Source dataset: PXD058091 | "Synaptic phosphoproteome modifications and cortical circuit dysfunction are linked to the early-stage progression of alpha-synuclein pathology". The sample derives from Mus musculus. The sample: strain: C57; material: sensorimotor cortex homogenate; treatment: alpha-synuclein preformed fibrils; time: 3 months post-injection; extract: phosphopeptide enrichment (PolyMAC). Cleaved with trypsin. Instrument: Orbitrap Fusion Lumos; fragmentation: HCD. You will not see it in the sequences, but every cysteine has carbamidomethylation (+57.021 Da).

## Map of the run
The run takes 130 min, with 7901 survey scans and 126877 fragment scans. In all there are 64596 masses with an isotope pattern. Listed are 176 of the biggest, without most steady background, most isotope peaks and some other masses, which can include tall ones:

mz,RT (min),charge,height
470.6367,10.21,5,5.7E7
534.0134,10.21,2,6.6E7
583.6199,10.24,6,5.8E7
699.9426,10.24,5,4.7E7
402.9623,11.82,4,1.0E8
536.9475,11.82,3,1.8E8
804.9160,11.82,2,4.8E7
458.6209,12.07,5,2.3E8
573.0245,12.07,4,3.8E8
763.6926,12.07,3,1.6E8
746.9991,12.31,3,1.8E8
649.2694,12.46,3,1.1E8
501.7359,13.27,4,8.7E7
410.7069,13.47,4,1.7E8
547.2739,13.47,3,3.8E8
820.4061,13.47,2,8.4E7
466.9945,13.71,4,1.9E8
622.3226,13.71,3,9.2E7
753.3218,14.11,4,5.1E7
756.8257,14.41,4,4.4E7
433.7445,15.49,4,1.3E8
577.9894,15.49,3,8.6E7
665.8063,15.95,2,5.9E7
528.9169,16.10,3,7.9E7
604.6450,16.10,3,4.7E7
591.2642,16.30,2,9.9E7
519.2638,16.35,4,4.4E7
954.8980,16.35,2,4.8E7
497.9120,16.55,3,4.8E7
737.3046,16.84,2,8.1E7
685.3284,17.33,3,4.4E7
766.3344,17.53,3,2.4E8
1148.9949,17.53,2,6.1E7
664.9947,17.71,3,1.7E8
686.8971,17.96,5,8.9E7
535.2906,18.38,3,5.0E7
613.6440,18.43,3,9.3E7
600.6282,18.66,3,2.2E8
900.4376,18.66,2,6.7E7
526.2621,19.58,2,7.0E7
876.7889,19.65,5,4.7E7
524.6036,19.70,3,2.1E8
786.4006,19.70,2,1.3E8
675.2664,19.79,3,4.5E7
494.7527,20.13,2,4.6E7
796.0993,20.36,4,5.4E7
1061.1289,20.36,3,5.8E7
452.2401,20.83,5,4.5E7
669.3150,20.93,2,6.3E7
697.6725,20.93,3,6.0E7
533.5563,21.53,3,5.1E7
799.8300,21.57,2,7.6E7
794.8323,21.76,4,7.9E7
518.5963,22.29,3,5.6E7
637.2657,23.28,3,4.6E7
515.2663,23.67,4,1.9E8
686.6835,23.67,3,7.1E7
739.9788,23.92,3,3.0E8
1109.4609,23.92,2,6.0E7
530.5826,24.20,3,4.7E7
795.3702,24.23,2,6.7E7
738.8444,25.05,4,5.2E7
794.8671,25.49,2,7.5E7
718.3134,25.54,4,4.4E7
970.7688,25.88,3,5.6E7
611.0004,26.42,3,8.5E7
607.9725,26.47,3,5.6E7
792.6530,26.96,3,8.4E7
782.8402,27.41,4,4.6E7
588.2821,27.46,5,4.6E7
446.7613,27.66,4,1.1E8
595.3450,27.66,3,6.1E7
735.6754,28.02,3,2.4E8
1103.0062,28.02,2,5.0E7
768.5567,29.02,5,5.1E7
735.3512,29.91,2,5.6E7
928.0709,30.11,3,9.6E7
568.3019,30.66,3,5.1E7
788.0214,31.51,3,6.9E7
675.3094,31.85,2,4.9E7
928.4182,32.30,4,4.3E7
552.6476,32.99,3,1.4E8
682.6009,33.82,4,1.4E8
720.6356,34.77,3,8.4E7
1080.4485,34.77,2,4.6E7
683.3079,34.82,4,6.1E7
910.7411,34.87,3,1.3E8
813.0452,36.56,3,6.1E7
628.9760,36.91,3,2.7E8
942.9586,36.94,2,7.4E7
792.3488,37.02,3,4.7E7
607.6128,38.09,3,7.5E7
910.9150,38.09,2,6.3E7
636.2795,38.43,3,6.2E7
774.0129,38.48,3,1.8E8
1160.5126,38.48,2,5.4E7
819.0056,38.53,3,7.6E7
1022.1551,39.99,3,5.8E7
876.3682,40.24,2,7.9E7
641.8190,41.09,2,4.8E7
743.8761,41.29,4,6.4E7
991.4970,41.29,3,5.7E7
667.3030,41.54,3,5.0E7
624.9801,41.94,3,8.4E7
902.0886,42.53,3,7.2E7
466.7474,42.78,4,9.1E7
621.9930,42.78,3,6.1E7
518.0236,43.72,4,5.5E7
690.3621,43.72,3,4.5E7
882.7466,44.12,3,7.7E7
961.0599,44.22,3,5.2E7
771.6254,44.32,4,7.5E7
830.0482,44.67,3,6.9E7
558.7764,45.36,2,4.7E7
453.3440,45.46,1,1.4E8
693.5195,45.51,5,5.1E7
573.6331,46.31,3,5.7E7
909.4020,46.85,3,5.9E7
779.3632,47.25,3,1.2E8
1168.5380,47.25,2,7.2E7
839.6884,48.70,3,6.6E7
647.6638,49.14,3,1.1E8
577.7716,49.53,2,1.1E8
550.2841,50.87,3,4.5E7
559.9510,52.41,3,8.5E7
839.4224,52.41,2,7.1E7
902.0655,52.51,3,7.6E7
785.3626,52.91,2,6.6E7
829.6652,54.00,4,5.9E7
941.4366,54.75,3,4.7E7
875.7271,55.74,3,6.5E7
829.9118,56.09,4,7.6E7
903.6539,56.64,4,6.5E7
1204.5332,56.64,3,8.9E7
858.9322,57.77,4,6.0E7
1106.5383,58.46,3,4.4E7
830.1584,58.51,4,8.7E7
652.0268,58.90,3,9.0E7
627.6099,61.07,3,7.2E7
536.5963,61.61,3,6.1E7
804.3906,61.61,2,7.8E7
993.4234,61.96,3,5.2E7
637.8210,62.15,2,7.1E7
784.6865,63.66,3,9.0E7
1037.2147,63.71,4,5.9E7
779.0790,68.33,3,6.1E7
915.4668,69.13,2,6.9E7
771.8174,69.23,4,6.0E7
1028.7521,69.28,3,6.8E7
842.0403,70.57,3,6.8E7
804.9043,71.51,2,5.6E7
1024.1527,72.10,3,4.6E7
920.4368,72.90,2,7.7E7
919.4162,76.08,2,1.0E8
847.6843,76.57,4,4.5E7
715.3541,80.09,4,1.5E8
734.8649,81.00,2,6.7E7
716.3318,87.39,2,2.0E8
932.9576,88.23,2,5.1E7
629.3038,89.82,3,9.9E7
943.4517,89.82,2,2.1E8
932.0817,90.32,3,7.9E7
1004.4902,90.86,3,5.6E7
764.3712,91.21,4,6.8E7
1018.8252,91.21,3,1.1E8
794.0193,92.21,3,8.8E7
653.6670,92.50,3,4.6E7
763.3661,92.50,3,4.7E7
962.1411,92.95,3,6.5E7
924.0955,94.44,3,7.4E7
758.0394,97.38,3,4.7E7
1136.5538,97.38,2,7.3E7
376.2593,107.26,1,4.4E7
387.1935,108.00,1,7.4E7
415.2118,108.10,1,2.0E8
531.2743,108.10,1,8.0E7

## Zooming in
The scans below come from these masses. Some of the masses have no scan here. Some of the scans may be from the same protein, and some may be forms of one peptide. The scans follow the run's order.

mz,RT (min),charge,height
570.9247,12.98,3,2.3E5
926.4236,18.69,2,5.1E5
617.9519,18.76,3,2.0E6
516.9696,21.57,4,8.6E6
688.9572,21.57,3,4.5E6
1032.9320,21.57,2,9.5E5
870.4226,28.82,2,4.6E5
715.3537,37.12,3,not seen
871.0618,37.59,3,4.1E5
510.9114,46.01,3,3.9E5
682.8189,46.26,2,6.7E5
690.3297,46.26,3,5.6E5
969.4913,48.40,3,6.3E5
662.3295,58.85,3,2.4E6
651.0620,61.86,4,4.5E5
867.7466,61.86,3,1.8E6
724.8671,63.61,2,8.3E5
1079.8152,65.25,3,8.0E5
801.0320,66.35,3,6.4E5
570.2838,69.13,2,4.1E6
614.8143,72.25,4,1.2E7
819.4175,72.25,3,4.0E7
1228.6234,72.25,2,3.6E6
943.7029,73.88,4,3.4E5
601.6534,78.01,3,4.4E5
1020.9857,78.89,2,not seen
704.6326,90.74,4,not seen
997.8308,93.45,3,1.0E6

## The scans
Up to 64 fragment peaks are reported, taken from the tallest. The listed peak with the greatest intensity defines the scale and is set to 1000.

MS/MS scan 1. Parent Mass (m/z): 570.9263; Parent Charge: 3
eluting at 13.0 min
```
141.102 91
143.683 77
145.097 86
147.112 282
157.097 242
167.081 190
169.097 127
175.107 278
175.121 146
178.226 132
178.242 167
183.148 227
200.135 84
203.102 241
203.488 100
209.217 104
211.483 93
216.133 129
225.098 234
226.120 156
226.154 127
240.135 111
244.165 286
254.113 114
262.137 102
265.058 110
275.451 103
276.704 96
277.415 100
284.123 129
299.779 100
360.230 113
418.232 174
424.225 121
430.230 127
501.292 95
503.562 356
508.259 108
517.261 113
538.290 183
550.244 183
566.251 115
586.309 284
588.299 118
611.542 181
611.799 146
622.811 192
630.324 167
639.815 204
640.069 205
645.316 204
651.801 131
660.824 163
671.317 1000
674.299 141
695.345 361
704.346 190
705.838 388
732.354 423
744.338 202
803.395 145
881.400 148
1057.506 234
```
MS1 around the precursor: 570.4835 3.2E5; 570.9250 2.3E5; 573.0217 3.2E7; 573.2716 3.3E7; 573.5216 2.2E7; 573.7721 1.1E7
Peaks accounted for: y1 147.112, a2 175.107, b2 203.102, y2 262.137, int. PAD 284.123, y4 430.230, y15+++ 503.562, y5 517.261, y6 588.299, y13++ 622.811, y7 645.316, y15-H3PO4++ 705.838, y8 732.354, y9 803.395
Proposed sequence: TTPS[+79.9663]PTDKASGASPADK - 0.95
Source protein: OTU domain-containing protein 7A (Otud7a, Q8R554)

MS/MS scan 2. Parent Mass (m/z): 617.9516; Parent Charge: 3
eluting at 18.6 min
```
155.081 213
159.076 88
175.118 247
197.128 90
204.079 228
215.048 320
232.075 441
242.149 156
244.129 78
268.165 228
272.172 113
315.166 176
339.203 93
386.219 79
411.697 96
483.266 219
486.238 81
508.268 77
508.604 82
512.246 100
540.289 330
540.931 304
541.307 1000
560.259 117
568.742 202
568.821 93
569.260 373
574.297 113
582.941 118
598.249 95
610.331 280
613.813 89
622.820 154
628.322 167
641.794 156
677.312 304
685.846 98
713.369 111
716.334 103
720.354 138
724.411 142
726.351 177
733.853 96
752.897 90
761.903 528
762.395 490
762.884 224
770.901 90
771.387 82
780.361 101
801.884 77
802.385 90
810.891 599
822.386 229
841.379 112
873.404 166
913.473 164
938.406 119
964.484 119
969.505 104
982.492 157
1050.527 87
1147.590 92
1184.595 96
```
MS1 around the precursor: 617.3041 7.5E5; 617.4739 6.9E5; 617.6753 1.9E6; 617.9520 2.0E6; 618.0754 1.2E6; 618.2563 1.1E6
Peaks accounted for: y1 175.118, a2 204.079, b2 232.075, int. GLA 242.149, int. PGL 268.165, int. PGLA 339.203, y17+++ 540.931, y5 541.307, y6-H3PO4 610.331, y14-H3PO4++ 628.322, y13++ 641.794, y14++ 677.312, y16-H3PO4++ 713.369, y15++ 733.853, y17-H3PO4++ 761.903, y17-H2O++ 801.884, y17-NH3++ 802.385, y17++ 810.891, y10-H3PO4 969.505, y13-H3PO4 1184.595
Proposed sequence: ACPGLAGSASGSKS[+79.9663]PPATR - 0.90
Source protein: Protein capicua homolog (Cic, Q924A2)

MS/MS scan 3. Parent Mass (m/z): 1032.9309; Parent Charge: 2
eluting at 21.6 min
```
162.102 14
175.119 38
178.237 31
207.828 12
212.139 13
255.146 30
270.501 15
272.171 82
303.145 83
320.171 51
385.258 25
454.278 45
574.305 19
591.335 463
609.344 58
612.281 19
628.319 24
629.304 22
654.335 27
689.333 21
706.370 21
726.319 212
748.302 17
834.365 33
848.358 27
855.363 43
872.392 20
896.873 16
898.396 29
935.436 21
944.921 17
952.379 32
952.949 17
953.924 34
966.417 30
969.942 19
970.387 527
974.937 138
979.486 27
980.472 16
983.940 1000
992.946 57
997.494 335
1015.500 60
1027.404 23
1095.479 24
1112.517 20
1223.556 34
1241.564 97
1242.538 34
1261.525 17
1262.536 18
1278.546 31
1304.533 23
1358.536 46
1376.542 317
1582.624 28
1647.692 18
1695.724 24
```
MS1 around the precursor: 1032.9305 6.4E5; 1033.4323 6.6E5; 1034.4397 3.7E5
Peaks accounted for: y1 175.119, y2-NH3 255.146, y2 272.171, b2-NH3 303.145, b2 320.171, y3 385.258, y4-H3PO4 454.278, y5-H3PO4 591.335, y6-H3PO4 706.370, b5 726.319, b12-H2O++ 748.302, b14-H3PO4++ 848.358, b6 855.363, b7-H2O 952.379, b7 970.387, prec-H3PO4++ 983.940, y9-H3PO4 997.494, b8 1027.404, y9 1095.479, y10-H3PO4 1112.517, y11-H3PO4 1241.564, b10 1261.525, b10 13C 1262.536, b11-H2O 1358.536, b11 1376.542, y13 1582.624, b14-H3PO4 1695.724
Proposed sequence: YRYQDEDGPHDHS[+79.9663]LPR - 0.99
Source protein: Disks large homolog 2 (Dlg2, Q91XM9)

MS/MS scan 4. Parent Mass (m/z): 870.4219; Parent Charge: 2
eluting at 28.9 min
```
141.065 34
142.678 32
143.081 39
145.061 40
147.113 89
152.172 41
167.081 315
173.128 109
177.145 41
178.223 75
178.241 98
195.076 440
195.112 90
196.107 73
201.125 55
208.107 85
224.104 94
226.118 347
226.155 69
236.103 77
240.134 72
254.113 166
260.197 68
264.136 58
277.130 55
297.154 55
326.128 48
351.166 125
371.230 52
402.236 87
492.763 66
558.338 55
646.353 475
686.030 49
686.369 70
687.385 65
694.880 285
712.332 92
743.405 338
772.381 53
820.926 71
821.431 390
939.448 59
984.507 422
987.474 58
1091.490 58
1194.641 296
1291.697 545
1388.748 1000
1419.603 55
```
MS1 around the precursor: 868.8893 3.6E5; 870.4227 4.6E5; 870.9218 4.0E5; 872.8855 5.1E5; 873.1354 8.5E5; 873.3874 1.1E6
Peaks accounted for: y1 147.113, int. PP 195.112, b3-H3PO4 254.113, b4-H3PO4 351.166, y4 402.236, y9++ 492.763, y5 558.338, y12++ 646.353, y13-NH3++ 686.369, y6 687.385, y13++ 694.880, y14++ 743.405, prec-H3PO4++ 821.431, y9 984.507, y11 1194.641, y12 1291.697, y13 1388.748
Proposed sequence: SS[+79.9663]PPPPLPAEERPGTK - 0.80 or S[+79.9663]SPPPPLPAEERPGTK - 0.20
The site of the modification is ambiguous.
Source protein: Protein capicua homolog (Cic, Q924A2)

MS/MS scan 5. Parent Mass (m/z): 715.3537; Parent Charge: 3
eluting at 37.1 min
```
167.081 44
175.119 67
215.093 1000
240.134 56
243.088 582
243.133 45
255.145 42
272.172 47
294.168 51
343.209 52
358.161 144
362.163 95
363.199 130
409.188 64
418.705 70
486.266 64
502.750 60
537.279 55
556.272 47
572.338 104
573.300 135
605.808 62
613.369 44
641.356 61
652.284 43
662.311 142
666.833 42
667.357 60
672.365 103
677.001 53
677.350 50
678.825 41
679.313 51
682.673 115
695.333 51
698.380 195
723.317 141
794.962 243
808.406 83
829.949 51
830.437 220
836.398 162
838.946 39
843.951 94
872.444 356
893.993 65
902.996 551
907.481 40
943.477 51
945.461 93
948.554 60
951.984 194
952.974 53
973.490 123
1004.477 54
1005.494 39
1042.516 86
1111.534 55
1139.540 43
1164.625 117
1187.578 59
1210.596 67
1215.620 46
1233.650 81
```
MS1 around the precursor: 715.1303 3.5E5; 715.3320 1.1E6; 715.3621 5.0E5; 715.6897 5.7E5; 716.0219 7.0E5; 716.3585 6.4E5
Peaks accounted for: no assignments
Proposed sequence: none found

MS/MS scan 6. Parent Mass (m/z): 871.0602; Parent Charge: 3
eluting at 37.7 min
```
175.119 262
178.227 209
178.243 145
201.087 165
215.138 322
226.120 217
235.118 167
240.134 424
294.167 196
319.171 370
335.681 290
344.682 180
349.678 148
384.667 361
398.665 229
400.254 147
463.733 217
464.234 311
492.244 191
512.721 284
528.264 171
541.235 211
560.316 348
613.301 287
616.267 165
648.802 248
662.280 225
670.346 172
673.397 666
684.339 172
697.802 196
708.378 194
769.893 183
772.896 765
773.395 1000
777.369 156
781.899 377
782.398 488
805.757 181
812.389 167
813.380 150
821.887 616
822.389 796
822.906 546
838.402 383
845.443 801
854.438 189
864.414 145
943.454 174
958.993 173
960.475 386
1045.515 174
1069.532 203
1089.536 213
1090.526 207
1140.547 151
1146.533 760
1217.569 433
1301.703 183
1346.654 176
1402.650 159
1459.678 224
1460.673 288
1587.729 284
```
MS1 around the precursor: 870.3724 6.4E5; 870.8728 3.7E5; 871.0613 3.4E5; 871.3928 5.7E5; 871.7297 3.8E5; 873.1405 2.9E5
Peaks accounted for: y1 175.119, int. PH 235.118, b2 294.167, b6-H3PO4++ 349.678, b6++ 398.665, b8-H3PO4++ 463.733, b4-H3PO4 464.234, b9-H3PO4++ 492.244, b8++ 512.721, b9++ 541.235, y6 560.316, b13-H3PO4++ 613.301, b14-H3PO4++ 648.802, b13++ 662.280, y7 673.397, b15-H3PO4++ 684.339, b14++ 697.802, b17-H3PO4++ 777.369, prec-H3PO4+++ 838.402, y9 845.443, y10-NH3 943.454, y10 960.475, y11 1089.536, y12 1146.533, y13 1217.569, y16 1402.650, y17 1459.678, y17 13C 1460.673, y19 1587.729
Proposed sequence: HRST[+79.9663]PHLDGAGGGAAGEDGDLGLGSAR - 0.65 or HRS[+79.9663]TPHLDGAGGGAAGEDGDLGLGSAR - 0.35
The site of the modification is ambiguous.
Source protein: Leucine-rich repeat and fibronectin type III domain-containing protein 1 (Lrfn1, Q2WF71)

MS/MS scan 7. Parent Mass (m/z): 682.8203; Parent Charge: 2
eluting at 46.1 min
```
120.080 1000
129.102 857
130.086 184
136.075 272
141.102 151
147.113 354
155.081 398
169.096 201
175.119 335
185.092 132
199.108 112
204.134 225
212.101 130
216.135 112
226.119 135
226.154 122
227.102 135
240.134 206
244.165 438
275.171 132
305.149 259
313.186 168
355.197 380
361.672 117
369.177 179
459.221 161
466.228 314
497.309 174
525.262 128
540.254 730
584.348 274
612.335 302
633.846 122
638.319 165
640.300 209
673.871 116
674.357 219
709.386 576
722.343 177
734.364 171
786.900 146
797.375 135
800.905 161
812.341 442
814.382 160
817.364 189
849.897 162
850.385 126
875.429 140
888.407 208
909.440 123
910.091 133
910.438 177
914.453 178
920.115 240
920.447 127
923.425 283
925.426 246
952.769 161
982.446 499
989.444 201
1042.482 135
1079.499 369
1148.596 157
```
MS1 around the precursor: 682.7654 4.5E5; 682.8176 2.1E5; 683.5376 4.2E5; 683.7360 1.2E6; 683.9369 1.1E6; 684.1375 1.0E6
Peaks accounted for: y1-H2O 129.102, y1-NH3 130.086, imm(Y) 136.075, y1 147.113, y5 525.262, y11++ 540.254, y8 812.341, y9 925.426, y10 982.446, y11 1079.499
Proposed sequence: GDIPGLGDDGYGTK - 0.99
Source protein: Disks large homolog 2 (Dlg2, Q91XM9)

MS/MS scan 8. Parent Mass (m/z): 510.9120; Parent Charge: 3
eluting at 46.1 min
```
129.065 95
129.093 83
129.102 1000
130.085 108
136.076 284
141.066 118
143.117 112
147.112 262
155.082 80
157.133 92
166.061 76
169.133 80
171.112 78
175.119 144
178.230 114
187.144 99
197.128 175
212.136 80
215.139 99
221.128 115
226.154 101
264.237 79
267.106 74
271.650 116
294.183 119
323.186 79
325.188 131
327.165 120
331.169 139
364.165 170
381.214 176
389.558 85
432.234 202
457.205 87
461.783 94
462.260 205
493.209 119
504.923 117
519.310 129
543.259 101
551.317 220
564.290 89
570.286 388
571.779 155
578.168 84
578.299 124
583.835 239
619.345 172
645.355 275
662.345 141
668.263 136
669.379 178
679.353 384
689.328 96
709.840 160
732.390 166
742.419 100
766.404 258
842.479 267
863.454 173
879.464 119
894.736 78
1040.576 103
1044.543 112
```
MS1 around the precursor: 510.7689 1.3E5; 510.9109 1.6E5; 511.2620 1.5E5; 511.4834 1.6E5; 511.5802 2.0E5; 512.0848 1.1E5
Peaks accounted for: y1-H2O 129.102, y1-NH3 130.085, y1 147.112, y2 294.183, y3 381.214, y8++ 432.234, b5-H3PO4 457.205, y5 551.317, b6-H3PO4 570.286, y6-NH3 662.345, b6 668.263, y7 766.404, y8 863.454
Proposed sequence: S[+79.9663]KDSGLPSQGLSFK - 0.50 or SKDS[+79.9663]GLPSQGLSFK - 0.50
The site of the modification is ambiguous.
Source protein: Disks large homolog 2 (Dlg2, Q91XM9)

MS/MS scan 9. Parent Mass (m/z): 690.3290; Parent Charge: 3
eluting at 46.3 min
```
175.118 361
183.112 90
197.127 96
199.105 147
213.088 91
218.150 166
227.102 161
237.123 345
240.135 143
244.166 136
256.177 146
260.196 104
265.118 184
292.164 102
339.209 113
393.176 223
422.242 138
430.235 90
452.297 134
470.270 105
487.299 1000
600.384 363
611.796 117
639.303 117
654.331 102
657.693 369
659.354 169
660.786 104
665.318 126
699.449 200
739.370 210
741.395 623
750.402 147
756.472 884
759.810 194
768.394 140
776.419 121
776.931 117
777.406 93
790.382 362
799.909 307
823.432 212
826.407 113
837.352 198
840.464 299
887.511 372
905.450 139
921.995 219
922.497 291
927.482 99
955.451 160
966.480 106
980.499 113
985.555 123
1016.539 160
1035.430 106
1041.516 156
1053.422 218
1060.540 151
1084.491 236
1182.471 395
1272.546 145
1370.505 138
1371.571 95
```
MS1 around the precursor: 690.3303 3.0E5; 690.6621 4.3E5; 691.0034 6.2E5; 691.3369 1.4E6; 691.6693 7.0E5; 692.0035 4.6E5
Peaks accounted for: y1 175.118, b2 256.177, b4-H3PO4 452.297, y4-NH3 470.270, y4 487.299, y5 600.384, y6 699.449, b7-H3PO4 739.370, y7 756.472, b8-H3PO4 826.407, b7 837.352, y8 887.511, b9-H3PO4 955.451, b9 1053.422, b10-H3PO4 1084.491, b10 1182.471, b12-H3PO4 1272.546
Proposed sequence: RVT[+79.9663]LDGDSEEMGVIPSKR - 0.99
Source protein: Disks large homolog 2 (Dlg2, Q91XM9)

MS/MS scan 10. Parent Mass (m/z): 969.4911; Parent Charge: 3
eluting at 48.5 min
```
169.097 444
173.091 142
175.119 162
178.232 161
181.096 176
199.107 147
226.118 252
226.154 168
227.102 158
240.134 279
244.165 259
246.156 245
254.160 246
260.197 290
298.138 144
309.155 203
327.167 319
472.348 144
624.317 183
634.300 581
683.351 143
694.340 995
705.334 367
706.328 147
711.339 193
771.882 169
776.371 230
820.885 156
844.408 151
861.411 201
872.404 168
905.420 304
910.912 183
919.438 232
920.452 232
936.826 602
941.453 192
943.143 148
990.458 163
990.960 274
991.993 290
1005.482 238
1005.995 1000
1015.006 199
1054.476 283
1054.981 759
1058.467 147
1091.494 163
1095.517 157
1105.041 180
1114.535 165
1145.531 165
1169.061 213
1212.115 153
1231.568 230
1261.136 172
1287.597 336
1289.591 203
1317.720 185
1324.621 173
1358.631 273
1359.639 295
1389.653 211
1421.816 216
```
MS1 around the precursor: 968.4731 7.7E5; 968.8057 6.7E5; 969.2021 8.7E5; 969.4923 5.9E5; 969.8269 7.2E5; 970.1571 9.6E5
Peaks accounted for: int. GAP 226.118, b2 254.160, y2 260.197, int. PEA 298.138, int. QPT-H2O 309.155, int. QPT 327.167, y4 472.348, b12++ 624.317, b14-H3PO4++ 694.340, b7 711.339, b18-NH3++ 910.912, b20-H3PO4++ 941.453, b20++ 990.458, b20++ 13C 990.960, b21-H3PO4++ 1005.482, b21++ 1054.476, b21++ 13C 1054.981, b11 1091.494
Proposed sequence: RPEAEGAPGPERAS[+79.9663]PGPTAAQPTQLVLK isolated at M+1 - 0.70 or RPEAEGAPGPERAS[+79.9663]PGPTAAQPTQ[+0.9840]LVLK - 0.05 or something unlisted - 0.25
The extra dalton could be deamidation or an isotope peak.
Source protein: OTU domain-containing protein 7A (Otud7a, Q8R554), if the peptide is right

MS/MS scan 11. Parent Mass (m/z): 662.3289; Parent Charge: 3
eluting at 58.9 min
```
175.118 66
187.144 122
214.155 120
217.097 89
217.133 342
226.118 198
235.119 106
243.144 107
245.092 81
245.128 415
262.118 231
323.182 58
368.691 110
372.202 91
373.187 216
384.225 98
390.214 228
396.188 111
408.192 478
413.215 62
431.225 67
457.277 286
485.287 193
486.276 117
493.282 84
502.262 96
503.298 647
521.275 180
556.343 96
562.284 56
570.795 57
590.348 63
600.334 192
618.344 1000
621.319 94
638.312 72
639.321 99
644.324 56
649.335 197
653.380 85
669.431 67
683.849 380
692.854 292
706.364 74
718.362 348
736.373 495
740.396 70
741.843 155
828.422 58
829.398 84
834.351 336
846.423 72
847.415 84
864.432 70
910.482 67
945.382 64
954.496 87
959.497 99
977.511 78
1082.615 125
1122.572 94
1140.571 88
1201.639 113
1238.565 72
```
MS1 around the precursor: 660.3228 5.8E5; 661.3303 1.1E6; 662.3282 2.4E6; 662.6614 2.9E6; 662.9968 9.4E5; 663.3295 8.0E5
Peaks accounted for: b4-H2O++ 243.144, b2-NH3 245.092, b2 262.118, y8-H3PO4++ 368.691, b3-H2O 372.202, b3-NH3 373.187, b3 390.214, int. PFY 408.192, y5-H3PO4 431.225, b4-H2O 485.287, b4-NH3 486.276, y6-H3PO4 502.262, b4 503.298, int. IPFY 521.275, y11-H3PO4++ 570.795, y7-H3PO4 639.321, y12-H3PO4++ 644.324, int. PFYLQ 649.335, y13-H3PO4++ 692.854, y8-H3PO4 736.373, y13++ 741.843, y8 834.351, y9-H3PO4 864.432, b7 910.482, y9-NH3 945.382, y10-H3PO4 977.511, y11-H3PO4 1140.571, y11 1238.565
Proposed sequence: FNKIPFYLQPHAS[+79.9663]SGAK - 0.55 or FNKIPFYLQPHASS[+79.9663]GAK - 0.45
The site of the modification is ambiguous.
Source protein: WD repeat-containing protein 48 (Wdr48, Q8BH57)

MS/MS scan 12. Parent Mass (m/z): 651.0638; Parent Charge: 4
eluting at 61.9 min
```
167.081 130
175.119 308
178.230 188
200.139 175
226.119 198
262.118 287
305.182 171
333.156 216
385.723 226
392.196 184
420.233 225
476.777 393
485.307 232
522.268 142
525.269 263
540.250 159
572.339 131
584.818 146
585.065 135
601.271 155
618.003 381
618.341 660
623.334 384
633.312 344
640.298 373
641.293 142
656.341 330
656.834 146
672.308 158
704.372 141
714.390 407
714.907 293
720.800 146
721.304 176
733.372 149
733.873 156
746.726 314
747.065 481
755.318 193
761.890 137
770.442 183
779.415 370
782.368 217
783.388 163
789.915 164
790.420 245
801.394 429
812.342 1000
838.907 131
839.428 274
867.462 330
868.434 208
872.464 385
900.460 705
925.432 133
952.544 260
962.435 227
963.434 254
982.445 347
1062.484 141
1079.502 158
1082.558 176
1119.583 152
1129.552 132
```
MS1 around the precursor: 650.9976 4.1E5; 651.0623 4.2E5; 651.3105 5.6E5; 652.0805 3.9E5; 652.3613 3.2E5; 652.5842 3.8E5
Against scan 7, this peptide measures about 1236.60 Da heavier. Recurring here: scan 7's y5, y8, y9, y10, y11 and y11++.
Peaks accounted for: b2 262.118, y3 305.182, b3 333.156, y5 525.269, y11++ 540.250, y6 640.298, b13-H3PO4++ 656.341, b7 714.390, y7 755.318, b16-H3PO4++ 789.915, b16-H3PO4++ 13C 790.420, b15-H2O++ 801.394, y8 812.342, b16++ 838.907, y9 925.432, y10 982.445, y11-NH3 1062.484, y11 1079.502
Proposed sequence: FNAKPGVIDS[+79.9663]KGDIPGLGDDGYGTK - 0.99
Source protein: Disks large homolog 2 (Dlg2, Q91XM9)

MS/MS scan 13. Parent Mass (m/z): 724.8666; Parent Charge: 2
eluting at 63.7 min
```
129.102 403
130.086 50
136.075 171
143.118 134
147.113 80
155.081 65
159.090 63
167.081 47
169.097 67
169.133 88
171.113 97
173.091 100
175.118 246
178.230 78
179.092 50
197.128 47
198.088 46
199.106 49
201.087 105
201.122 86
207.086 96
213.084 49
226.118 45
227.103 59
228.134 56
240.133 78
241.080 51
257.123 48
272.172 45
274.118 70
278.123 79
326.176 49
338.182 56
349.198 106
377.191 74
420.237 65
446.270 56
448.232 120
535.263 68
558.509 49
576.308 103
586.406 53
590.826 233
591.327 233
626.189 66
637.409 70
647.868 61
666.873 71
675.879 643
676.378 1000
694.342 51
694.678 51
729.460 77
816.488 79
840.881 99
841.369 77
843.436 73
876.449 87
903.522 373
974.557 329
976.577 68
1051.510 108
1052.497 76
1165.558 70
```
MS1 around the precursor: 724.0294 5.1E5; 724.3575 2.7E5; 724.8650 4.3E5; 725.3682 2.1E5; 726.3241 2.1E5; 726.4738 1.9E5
Peaks accounted for: a2 143.118, b2 171.113, y1 175.118, b3-H3PO4 240.133, b4-H3PO4 377.191, y4 446.270, b5-H3PO4 448.232, b6-H3PO4 535.263, y12-H3PO4++ 590.826, y12-H3PO4++ 13C 591.327, prec-H3PO4++ 675.879, prec-H3PO4++ 13C 676.378, y7 729.460, y8 816.488, y9 903.522, y10 974.557
Proposed sequence: GIS[+79.9663]HASSAIVSLAR - 0.99
Source protein: OTU domain-containing protein 7A (Otud7a, Q8R554)

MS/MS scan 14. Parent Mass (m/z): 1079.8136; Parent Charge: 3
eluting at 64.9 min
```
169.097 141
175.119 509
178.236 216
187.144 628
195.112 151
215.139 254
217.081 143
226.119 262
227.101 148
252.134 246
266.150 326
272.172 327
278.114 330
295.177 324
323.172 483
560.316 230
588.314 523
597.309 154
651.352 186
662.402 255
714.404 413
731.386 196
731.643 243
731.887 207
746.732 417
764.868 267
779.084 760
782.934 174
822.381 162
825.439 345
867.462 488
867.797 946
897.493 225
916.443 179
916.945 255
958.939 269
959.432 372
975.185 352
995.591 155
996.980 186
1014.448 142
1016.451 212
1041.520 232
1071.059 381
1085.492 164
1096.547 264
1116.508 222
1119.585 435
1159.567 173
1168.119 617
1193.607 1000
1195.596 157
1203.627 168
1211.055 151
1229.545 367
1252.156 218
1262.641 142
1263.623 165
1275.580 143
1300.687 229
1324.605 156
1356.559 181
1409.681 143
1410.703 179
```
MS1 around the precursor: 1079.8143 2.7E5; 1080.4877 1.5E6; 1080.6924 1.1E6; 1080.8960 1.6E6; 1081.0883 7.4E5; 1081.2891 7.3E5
Peaks accounted for: y1 175.119, a2 187.144, b2 215.139, y11++ 597.309, y7 825.439, y17-H3PO4++ 916.443, y17-H3PO4++ 13C 916.945, y10 1096.547, y11 1193.607, y24-H3PO4++ 1324.605
Proposed sequence: TLYNVEEEDNTPSTHFS[+79.9663]PPSSPSMVVHR - 0.85 or something unlisted - 0.15
Source protein: Metabotropic glutamate receptor 1 (Grm1, P97772)

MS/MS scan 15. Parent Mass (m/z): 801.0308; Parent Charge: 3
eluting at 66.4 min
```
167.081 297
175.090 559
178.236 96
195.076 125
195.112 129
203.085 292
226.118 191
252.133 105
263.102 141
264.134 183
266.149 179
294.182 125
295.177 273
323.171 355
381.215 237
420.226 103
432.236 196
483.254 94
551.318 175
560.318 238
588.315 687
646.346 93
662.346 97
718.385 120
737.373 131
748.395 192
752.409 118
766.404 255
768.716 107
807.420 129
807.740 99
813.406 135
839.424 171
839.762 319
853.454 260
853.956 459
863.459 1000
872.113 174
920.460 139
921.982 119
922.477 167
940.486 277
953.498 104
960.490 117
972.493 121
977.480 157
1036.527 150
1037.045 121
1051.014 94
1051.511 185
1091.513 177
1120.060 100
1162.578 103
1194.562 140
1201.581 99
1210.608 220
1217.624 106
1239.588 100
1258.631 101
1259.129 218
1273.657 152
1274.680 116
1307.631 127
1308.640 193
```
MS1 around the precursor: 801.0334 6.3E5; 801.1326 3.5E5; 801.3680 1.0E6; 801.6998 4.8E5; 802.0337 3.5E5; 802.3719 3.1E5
Peaks accounted for: a2 175.090, b2 203.085, y2 294.182, y3 381.215, y8++ 432.236, int. PSQGL 483.254, y5 551.318, y6-NH3 662.346, y7-H2O 748.395, y7 766.404, y8 863.459, y18-H3PO4++ 977.480, y19-H3PO4++ 1051.014, y19-H3PO4++ 13C 1051.511, y12-H3PO4 1217.624
Proposed sequence: AMFDYDKSKDS[+79.9663]GLPSQGLSFK - 0.70 or AMFDYDKS[+79.9663]KDSGLPSQGLSFK - 0.15
The site of the modification is ambiguous.
Source protein: Disks large homolog 2 (Dlg2, Q91XM9)

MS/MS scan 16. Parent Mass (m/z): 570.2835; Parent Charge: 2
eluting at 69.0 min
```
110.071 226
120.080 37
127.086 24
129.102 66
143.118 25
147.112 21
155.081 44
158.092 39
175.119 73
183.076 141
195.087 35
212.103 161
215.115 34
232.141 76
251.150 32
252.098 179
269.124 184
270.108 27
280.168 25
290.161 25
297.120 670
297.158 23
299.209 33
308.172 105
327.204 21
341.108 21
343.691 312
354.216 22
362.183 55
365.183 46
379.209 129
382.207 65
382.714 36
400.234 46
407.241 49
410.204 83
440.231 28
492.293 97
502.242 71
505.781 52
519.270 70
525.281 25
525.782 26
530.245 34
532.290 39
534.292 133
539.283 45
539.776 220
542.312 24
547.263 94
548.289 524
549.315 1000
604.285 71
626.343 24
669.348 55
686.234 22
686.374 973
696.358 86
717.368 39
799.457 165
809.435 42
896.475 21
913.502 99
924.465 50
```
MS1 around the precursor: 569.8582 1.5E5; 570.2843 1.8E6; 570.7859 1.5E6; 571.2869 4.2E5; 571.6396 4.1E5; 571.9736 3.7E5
Peaks accounted for: no assignments
Proposed sequence: no reliable match

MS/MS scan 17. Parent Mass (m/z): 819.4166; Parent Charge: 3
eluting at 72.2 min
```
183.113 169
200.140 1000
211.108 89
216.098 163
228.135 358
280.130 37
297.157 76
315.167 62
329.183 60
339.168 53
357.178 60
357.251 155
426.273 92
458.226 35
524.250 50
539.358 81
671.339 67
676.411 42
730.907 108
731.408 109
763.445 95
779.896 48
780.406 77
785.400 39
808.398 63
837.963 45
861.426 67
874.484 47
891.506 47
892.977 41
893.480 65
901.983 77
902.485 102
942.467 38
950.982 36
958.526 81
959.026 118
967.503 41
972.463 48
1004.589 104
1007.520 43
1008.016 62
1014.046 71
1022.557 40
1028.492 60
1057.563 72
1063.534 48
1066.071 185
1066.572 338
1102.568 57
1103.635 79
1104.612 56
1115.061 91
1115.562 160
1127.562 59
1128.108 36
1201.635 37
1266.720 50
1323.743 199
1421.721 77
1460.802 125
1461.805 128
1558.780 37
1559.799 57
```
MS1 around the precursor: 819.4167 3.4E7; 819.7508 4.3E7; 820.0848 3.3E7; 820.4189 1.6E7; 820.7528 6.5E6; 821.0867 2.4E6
Peaks accounted for: a2 200.140, b2-NH3 211.108, int. SQ 216.098, b2 228.135, b3-H2O 297.157, b3 315.167, int. LSQ 329.183, int. IEN-H2O 339.168, int. IEN 357.178, y3 357.251, y4-H3PO4 426.273, int. SQIE 458.226, y4 524.250, y5-H3PO4 539.358, y6-H3PO4 676.411, y13-H3PO4++ 730.907, y13-H3PO4++ 13C 731.408, y7-H3PO4 763.445, y13++ 779.896, y7 861.426, y8-H3PO4 891.506, y16-H3PO4++ 901.983, y16-H3PO4++ 13C 902.485, y16-NH3++ 942.467, y16++ 950.982, y17-H3PO4++ 958.526, y17-H3PO4++ 13C 959.026, y8-NH3 972.463, y9-H3PO4 1004.589, y17++ 1007.520, y17++ 13C 1008.016, y18-H3PO4++ 1022.557, y19-H3PO4++ 1066.071, y19-H3PO4++ 13C 1066.572, y9 1102.568, y19++ 1115.061, y19++ 13C 1115.562, y10 1201.635, y11-H3PO4 1266.720, y12-H3PO4 1323.743, y12 1421.721, y13-H3PO4 1460.802, y13-H3PO4 13C 1461.805, y13 1558.780
Proposed sequence: NLSQIENVHGYVLQSHIS[+79.9663]PLK - 0.99
Source protein: Disks large homolog 2 (Dlg2, Q91XM9)

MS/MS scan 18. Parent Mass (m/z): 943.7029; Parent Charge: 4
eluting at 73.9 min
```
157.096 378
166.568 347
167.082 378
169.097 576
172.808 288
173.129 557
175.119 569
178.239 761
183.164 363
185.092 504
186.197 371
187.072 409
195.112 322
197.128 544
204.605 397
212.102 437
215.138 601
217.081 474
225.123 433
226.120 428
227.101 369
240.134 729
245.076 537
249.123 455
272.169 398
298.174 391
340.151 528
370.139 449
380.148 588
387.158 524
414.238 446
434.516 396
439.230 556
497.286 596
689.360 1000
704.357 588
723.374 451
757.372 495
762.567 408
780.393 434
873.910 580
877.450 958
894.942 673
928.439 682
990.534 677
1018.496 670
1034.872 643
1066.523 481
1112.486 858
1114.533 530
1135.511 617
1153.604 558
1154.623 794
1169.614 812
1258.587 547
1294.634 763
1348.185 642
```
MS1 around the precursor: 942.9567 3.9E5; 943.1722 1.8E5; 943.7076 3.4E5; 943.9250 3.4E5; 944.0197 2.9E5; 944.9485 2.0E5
Peaks accounted for: no assignments
Proposed sequence: unassigned

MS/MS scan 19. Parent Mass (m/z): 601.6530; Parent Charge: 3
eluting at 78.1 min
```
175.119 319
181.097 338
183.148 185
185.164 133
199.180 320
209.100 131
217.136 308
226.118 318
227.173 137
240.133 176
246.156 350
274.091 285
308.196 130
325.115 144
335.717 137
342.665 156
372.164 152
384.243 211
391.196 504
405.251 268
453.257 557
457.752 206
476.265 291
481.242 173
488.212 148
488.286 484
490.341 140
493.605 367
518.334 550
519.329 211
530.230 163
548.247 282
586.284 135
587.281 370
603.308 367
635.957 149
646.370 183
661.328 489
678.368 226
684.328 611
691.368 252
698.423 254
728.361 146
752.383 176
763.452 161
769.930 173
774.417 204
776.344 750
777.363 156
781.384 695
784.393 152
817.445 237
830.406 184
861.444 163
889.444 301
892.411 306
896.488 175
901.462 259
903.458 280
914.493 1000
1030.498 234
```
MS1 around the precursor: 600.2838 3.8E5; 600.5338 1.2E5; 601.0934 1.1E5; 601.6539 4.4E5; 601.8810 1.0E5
Peaks accounted for: y1 175.119, a2 199.180, b2 227.173, y2 246.156, int. LPP 308.196, y6++ 342.665, y7++ 391.196, int. LPPP 405.251, y9-H3PO4++ 481.242, a5 490.341, b5 518.334, y9++ 530.230, y5 587.281, y6 684.328, y13-H3PO4++ 691.368, y7 781.384
Proposed sequence: ILPPPLIPT[+79.9663]PPPDEAR - 0.99
Source protein: Sorting nexin-15 (Snx15, Q91WE1)

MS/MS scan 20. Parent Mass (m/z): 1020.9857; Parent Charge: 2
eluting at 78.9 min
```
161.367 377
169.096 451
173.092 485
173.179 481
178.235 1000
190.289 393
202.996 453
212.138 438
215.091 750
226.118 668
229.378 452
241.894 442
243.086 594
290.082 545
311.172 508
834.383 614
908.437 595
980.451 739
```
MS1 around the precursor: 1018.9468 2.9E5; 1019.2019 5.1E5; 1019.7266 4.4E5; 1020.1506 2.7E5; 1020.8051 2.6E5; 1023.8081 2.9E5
Peaks accounted for: no assignments
Proposed sequence: no peptide assigned

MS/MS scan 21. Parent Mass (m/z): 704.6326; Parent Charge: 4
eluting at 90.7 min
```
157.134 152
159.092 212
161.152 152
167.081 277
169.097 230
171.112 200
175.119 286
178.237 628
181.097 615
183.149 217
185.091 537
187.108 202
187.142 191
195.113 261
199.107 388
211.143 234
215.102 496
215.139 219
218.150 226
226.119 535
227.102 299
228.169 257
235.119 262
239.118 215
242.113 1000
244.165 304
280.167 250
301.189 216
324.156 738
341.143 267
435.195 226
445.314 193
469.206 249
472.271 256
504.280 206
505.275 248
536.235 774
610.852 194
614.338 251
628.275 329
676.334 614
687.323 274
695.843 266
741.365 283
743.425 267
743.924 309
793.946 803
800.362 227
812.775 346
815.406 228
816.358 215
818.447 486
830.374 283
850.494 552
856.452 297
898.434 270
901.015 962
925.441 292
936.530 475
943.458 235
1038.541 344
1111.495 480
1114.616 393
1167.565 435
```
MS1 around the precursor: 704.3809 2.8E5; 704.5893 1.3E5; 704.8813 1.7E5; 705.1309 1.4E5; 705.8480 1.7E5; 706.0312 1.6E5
Peaks accounted for: a2 187.108, b2 215.102, y2 218.150, y4 445.314, int. PQDQ 469.206, y14++ 743.425, y14++ 13C 743.924, y15++ 793.946, y23+++ 818.447, b7 830.374, y16++ 850.494, y17++ 901.015, b8-H2O 925.441, y18++ 936.530, b8 943.458, y21++ 1114.616
Proposed sequence: VDFPQDQLATLTGRIQEAGTEVVKAK isolated at M+1 - 0.90
Source protein: Malate dehydrogenase, mitochondrial (Mdh2, P08249)

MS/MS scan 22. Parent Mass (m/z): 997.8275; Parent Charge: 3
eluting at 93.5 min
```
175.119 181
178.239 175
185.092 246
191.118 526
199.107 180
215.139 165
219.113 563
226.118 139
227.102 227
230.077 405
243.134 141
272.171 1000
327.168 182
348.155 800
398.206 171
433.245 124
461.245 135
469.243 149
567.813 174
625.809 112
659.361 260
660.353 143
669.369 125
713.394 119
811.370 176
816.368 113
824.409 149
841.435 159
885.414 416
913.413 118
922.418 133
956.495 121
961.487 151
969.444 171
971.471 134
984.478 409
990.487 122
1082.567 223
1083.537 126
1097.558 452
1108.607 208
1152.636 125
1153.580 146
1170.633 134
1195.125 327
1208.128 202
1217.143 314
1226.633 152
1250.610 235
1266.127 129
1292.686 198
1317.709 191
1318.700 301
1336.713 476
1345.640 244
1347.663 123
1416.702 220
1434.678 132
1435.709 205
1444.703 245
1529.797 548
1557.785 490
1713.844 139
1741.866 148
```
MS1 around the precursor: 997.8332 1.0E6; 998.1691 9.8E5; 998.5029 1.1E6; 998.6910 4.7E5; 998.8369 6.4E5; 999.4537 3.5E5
Peaks accounted for: y1 175.119, int. PS 185.092, a2 191.118, int. PT 199.107, int. TL 215.139, b2 219.113, int. PE 227.102, int. EL 243.134, y2 272.171, b3 348.155, a4 433.245, b4 461.245, y11++ 625.809, y7-H3PO4 713.394, y7 811.370, y8-NH3 922.418, b17-H2O++ 961.487, b8 990.487, b19-NH3++ 1082.567, y11-H3PO4 1152.636, y10 1153.580, y22-H3PO4++ 1217.143, b22++ 1226.633, y11 1250.610, y22++ 1266.127, y13-H3PO4 1336.713, b11 1345.640, y13-H2O 1416.702, y13 1434.678, b12 1444.703, y14-H2O 1529.797, b13 1557.785, b15 1741.866
Proposed sequence: FAELPEFRPEEVLPSPTLQSLATS[+79.9663]PR - 0.60 or FAELPEFRPEEVLPSPTLQS[+79.9663]LATSPR - 0.20 or FAELPEFRPEEVLPSPTLQSLAT[+79.9663]SPR - 0.05
The site of the modification is ambiguous.
Source protein: Protein capicua homolog (Cic, Q924A2)

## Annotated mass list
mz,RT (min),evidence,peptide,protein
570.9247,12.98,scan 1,TTPS[+79.9663]PTDKASGASPADK,Otud7a
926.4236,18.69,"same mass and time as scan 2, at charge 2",ACPGLAGSASGSKS[+79.9663]PPATR,Cic
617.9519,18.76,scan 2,ACPGLAGSASGSKS[+79.9663]PPATR,Cic
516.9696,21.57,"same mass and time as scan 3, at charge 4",YRYQDEDGPHDHS[+79.9663]LPR,Dlg2
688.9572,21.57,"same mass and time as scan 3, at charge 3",YRYQDEDGPHDHS[+79.9663]LPR,Dlg2
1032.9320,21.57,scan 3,YRYQDEDGPHDHS[+79.9663]LPR,Dlg2
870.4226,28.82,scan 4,SS[+79.9663]PPPPLPAEERPGTK (site uncertain),Cic
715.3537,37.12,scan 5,unlabelled,-
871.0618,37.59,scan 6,HRST[+79.9663]PHLDGAGGGAAGEDGDLGLGSAR (site uncertain),Lrfn1
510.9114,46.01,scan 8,S[+79.9663]KDSGLPSQGLSFK (site uncertain),Dlg2
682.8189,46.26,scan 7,GDIPGLGDDGYGTK,Dlg2
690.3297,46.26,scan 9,RVT[+79.9663]LDGDSEEMGVIPSKR,Dlg2
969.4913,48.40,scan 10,RPEAEGAPGPERAS[+79.9663]PGPTAAQPTQLVLK isolated at M+1 (uncertain),"Otud7a, if the peptide is right"
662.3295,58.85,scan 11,FNKIPFYLQPHAS[+79.9663]SGAK (site uncertain),Wdr48
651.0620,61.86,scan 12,FNAKPGVIDS[+79.9663]KGDIPGLGDDGYGTK,Dlg2
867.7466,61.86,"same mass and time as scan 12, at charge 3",FNAKPGVIDS[+79.9663]KGDIPGLGDDGYGTK,Dlg2
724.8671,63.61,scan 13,GIS[+79.9663]HASSAIVSLAR,Otud7a
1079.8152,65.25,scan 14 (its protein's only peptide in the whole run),TLYNVEEEDNTPSTHFS[+79.9663]PPSSPSMVVHR,Grm1 (rests on one peptide)
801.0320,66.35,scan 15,AMFDYDKSKDS[+79.9663]GLPSQGLSFK (site uncertain),Dlg2
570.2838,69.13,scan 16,unlabelled,-
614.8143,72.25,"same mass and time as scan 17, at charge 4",NLSQIENVHGYVLQSHIS[+79.9663]PLK,Dlg2
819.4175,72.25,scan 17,NLSQIENVHGYVLQSHIS[+79.9663]PLK,Dlg2
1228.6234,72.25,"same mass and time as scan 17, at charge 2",NLSQIENVHGYVLQSHIS[+79.9663]PLK,Dlg2
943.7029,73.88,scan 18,unlabelled,-
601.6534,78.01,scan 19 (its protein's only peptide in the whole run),ILPPPLIPT[+79.9663]PPPDEAR,Snx15 (rests on one peptide)
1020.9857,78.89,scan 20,unlabelled,-
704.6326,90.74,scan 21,VDFPQDQLATLTGRIQEAGTEVVKAK isolated at M+1,Mdh2
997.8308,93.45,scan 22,FAELPEFRPEEVLPSPTLQSLATS[+79.9663]PR (site uncertain),Cic

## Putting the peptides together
- Scans 1 and 13: 2 peptides of OTU domain-containing protein 7A (Otud7a, Q8R554). These scans cover residues 119-132 and 590-606 of its 926 residues. Scan 10 may belong here too.
- Scans 2, 4 and 22: 3 peptides of Protein capicua homolog (Cic, Q924A2). These scans cover residues 7-25, 2147-2162 and 2261-2286 of its 2510 residues.
- Scans 3, 7, 8, 9, 12, 15 and 17: 7 peptides of Disks large homolog 2 (Dlg2, Q91XM9). These scans cover residues 16-31, 48-68, 543-563, 583-600 and 615-639 of its 852 residues.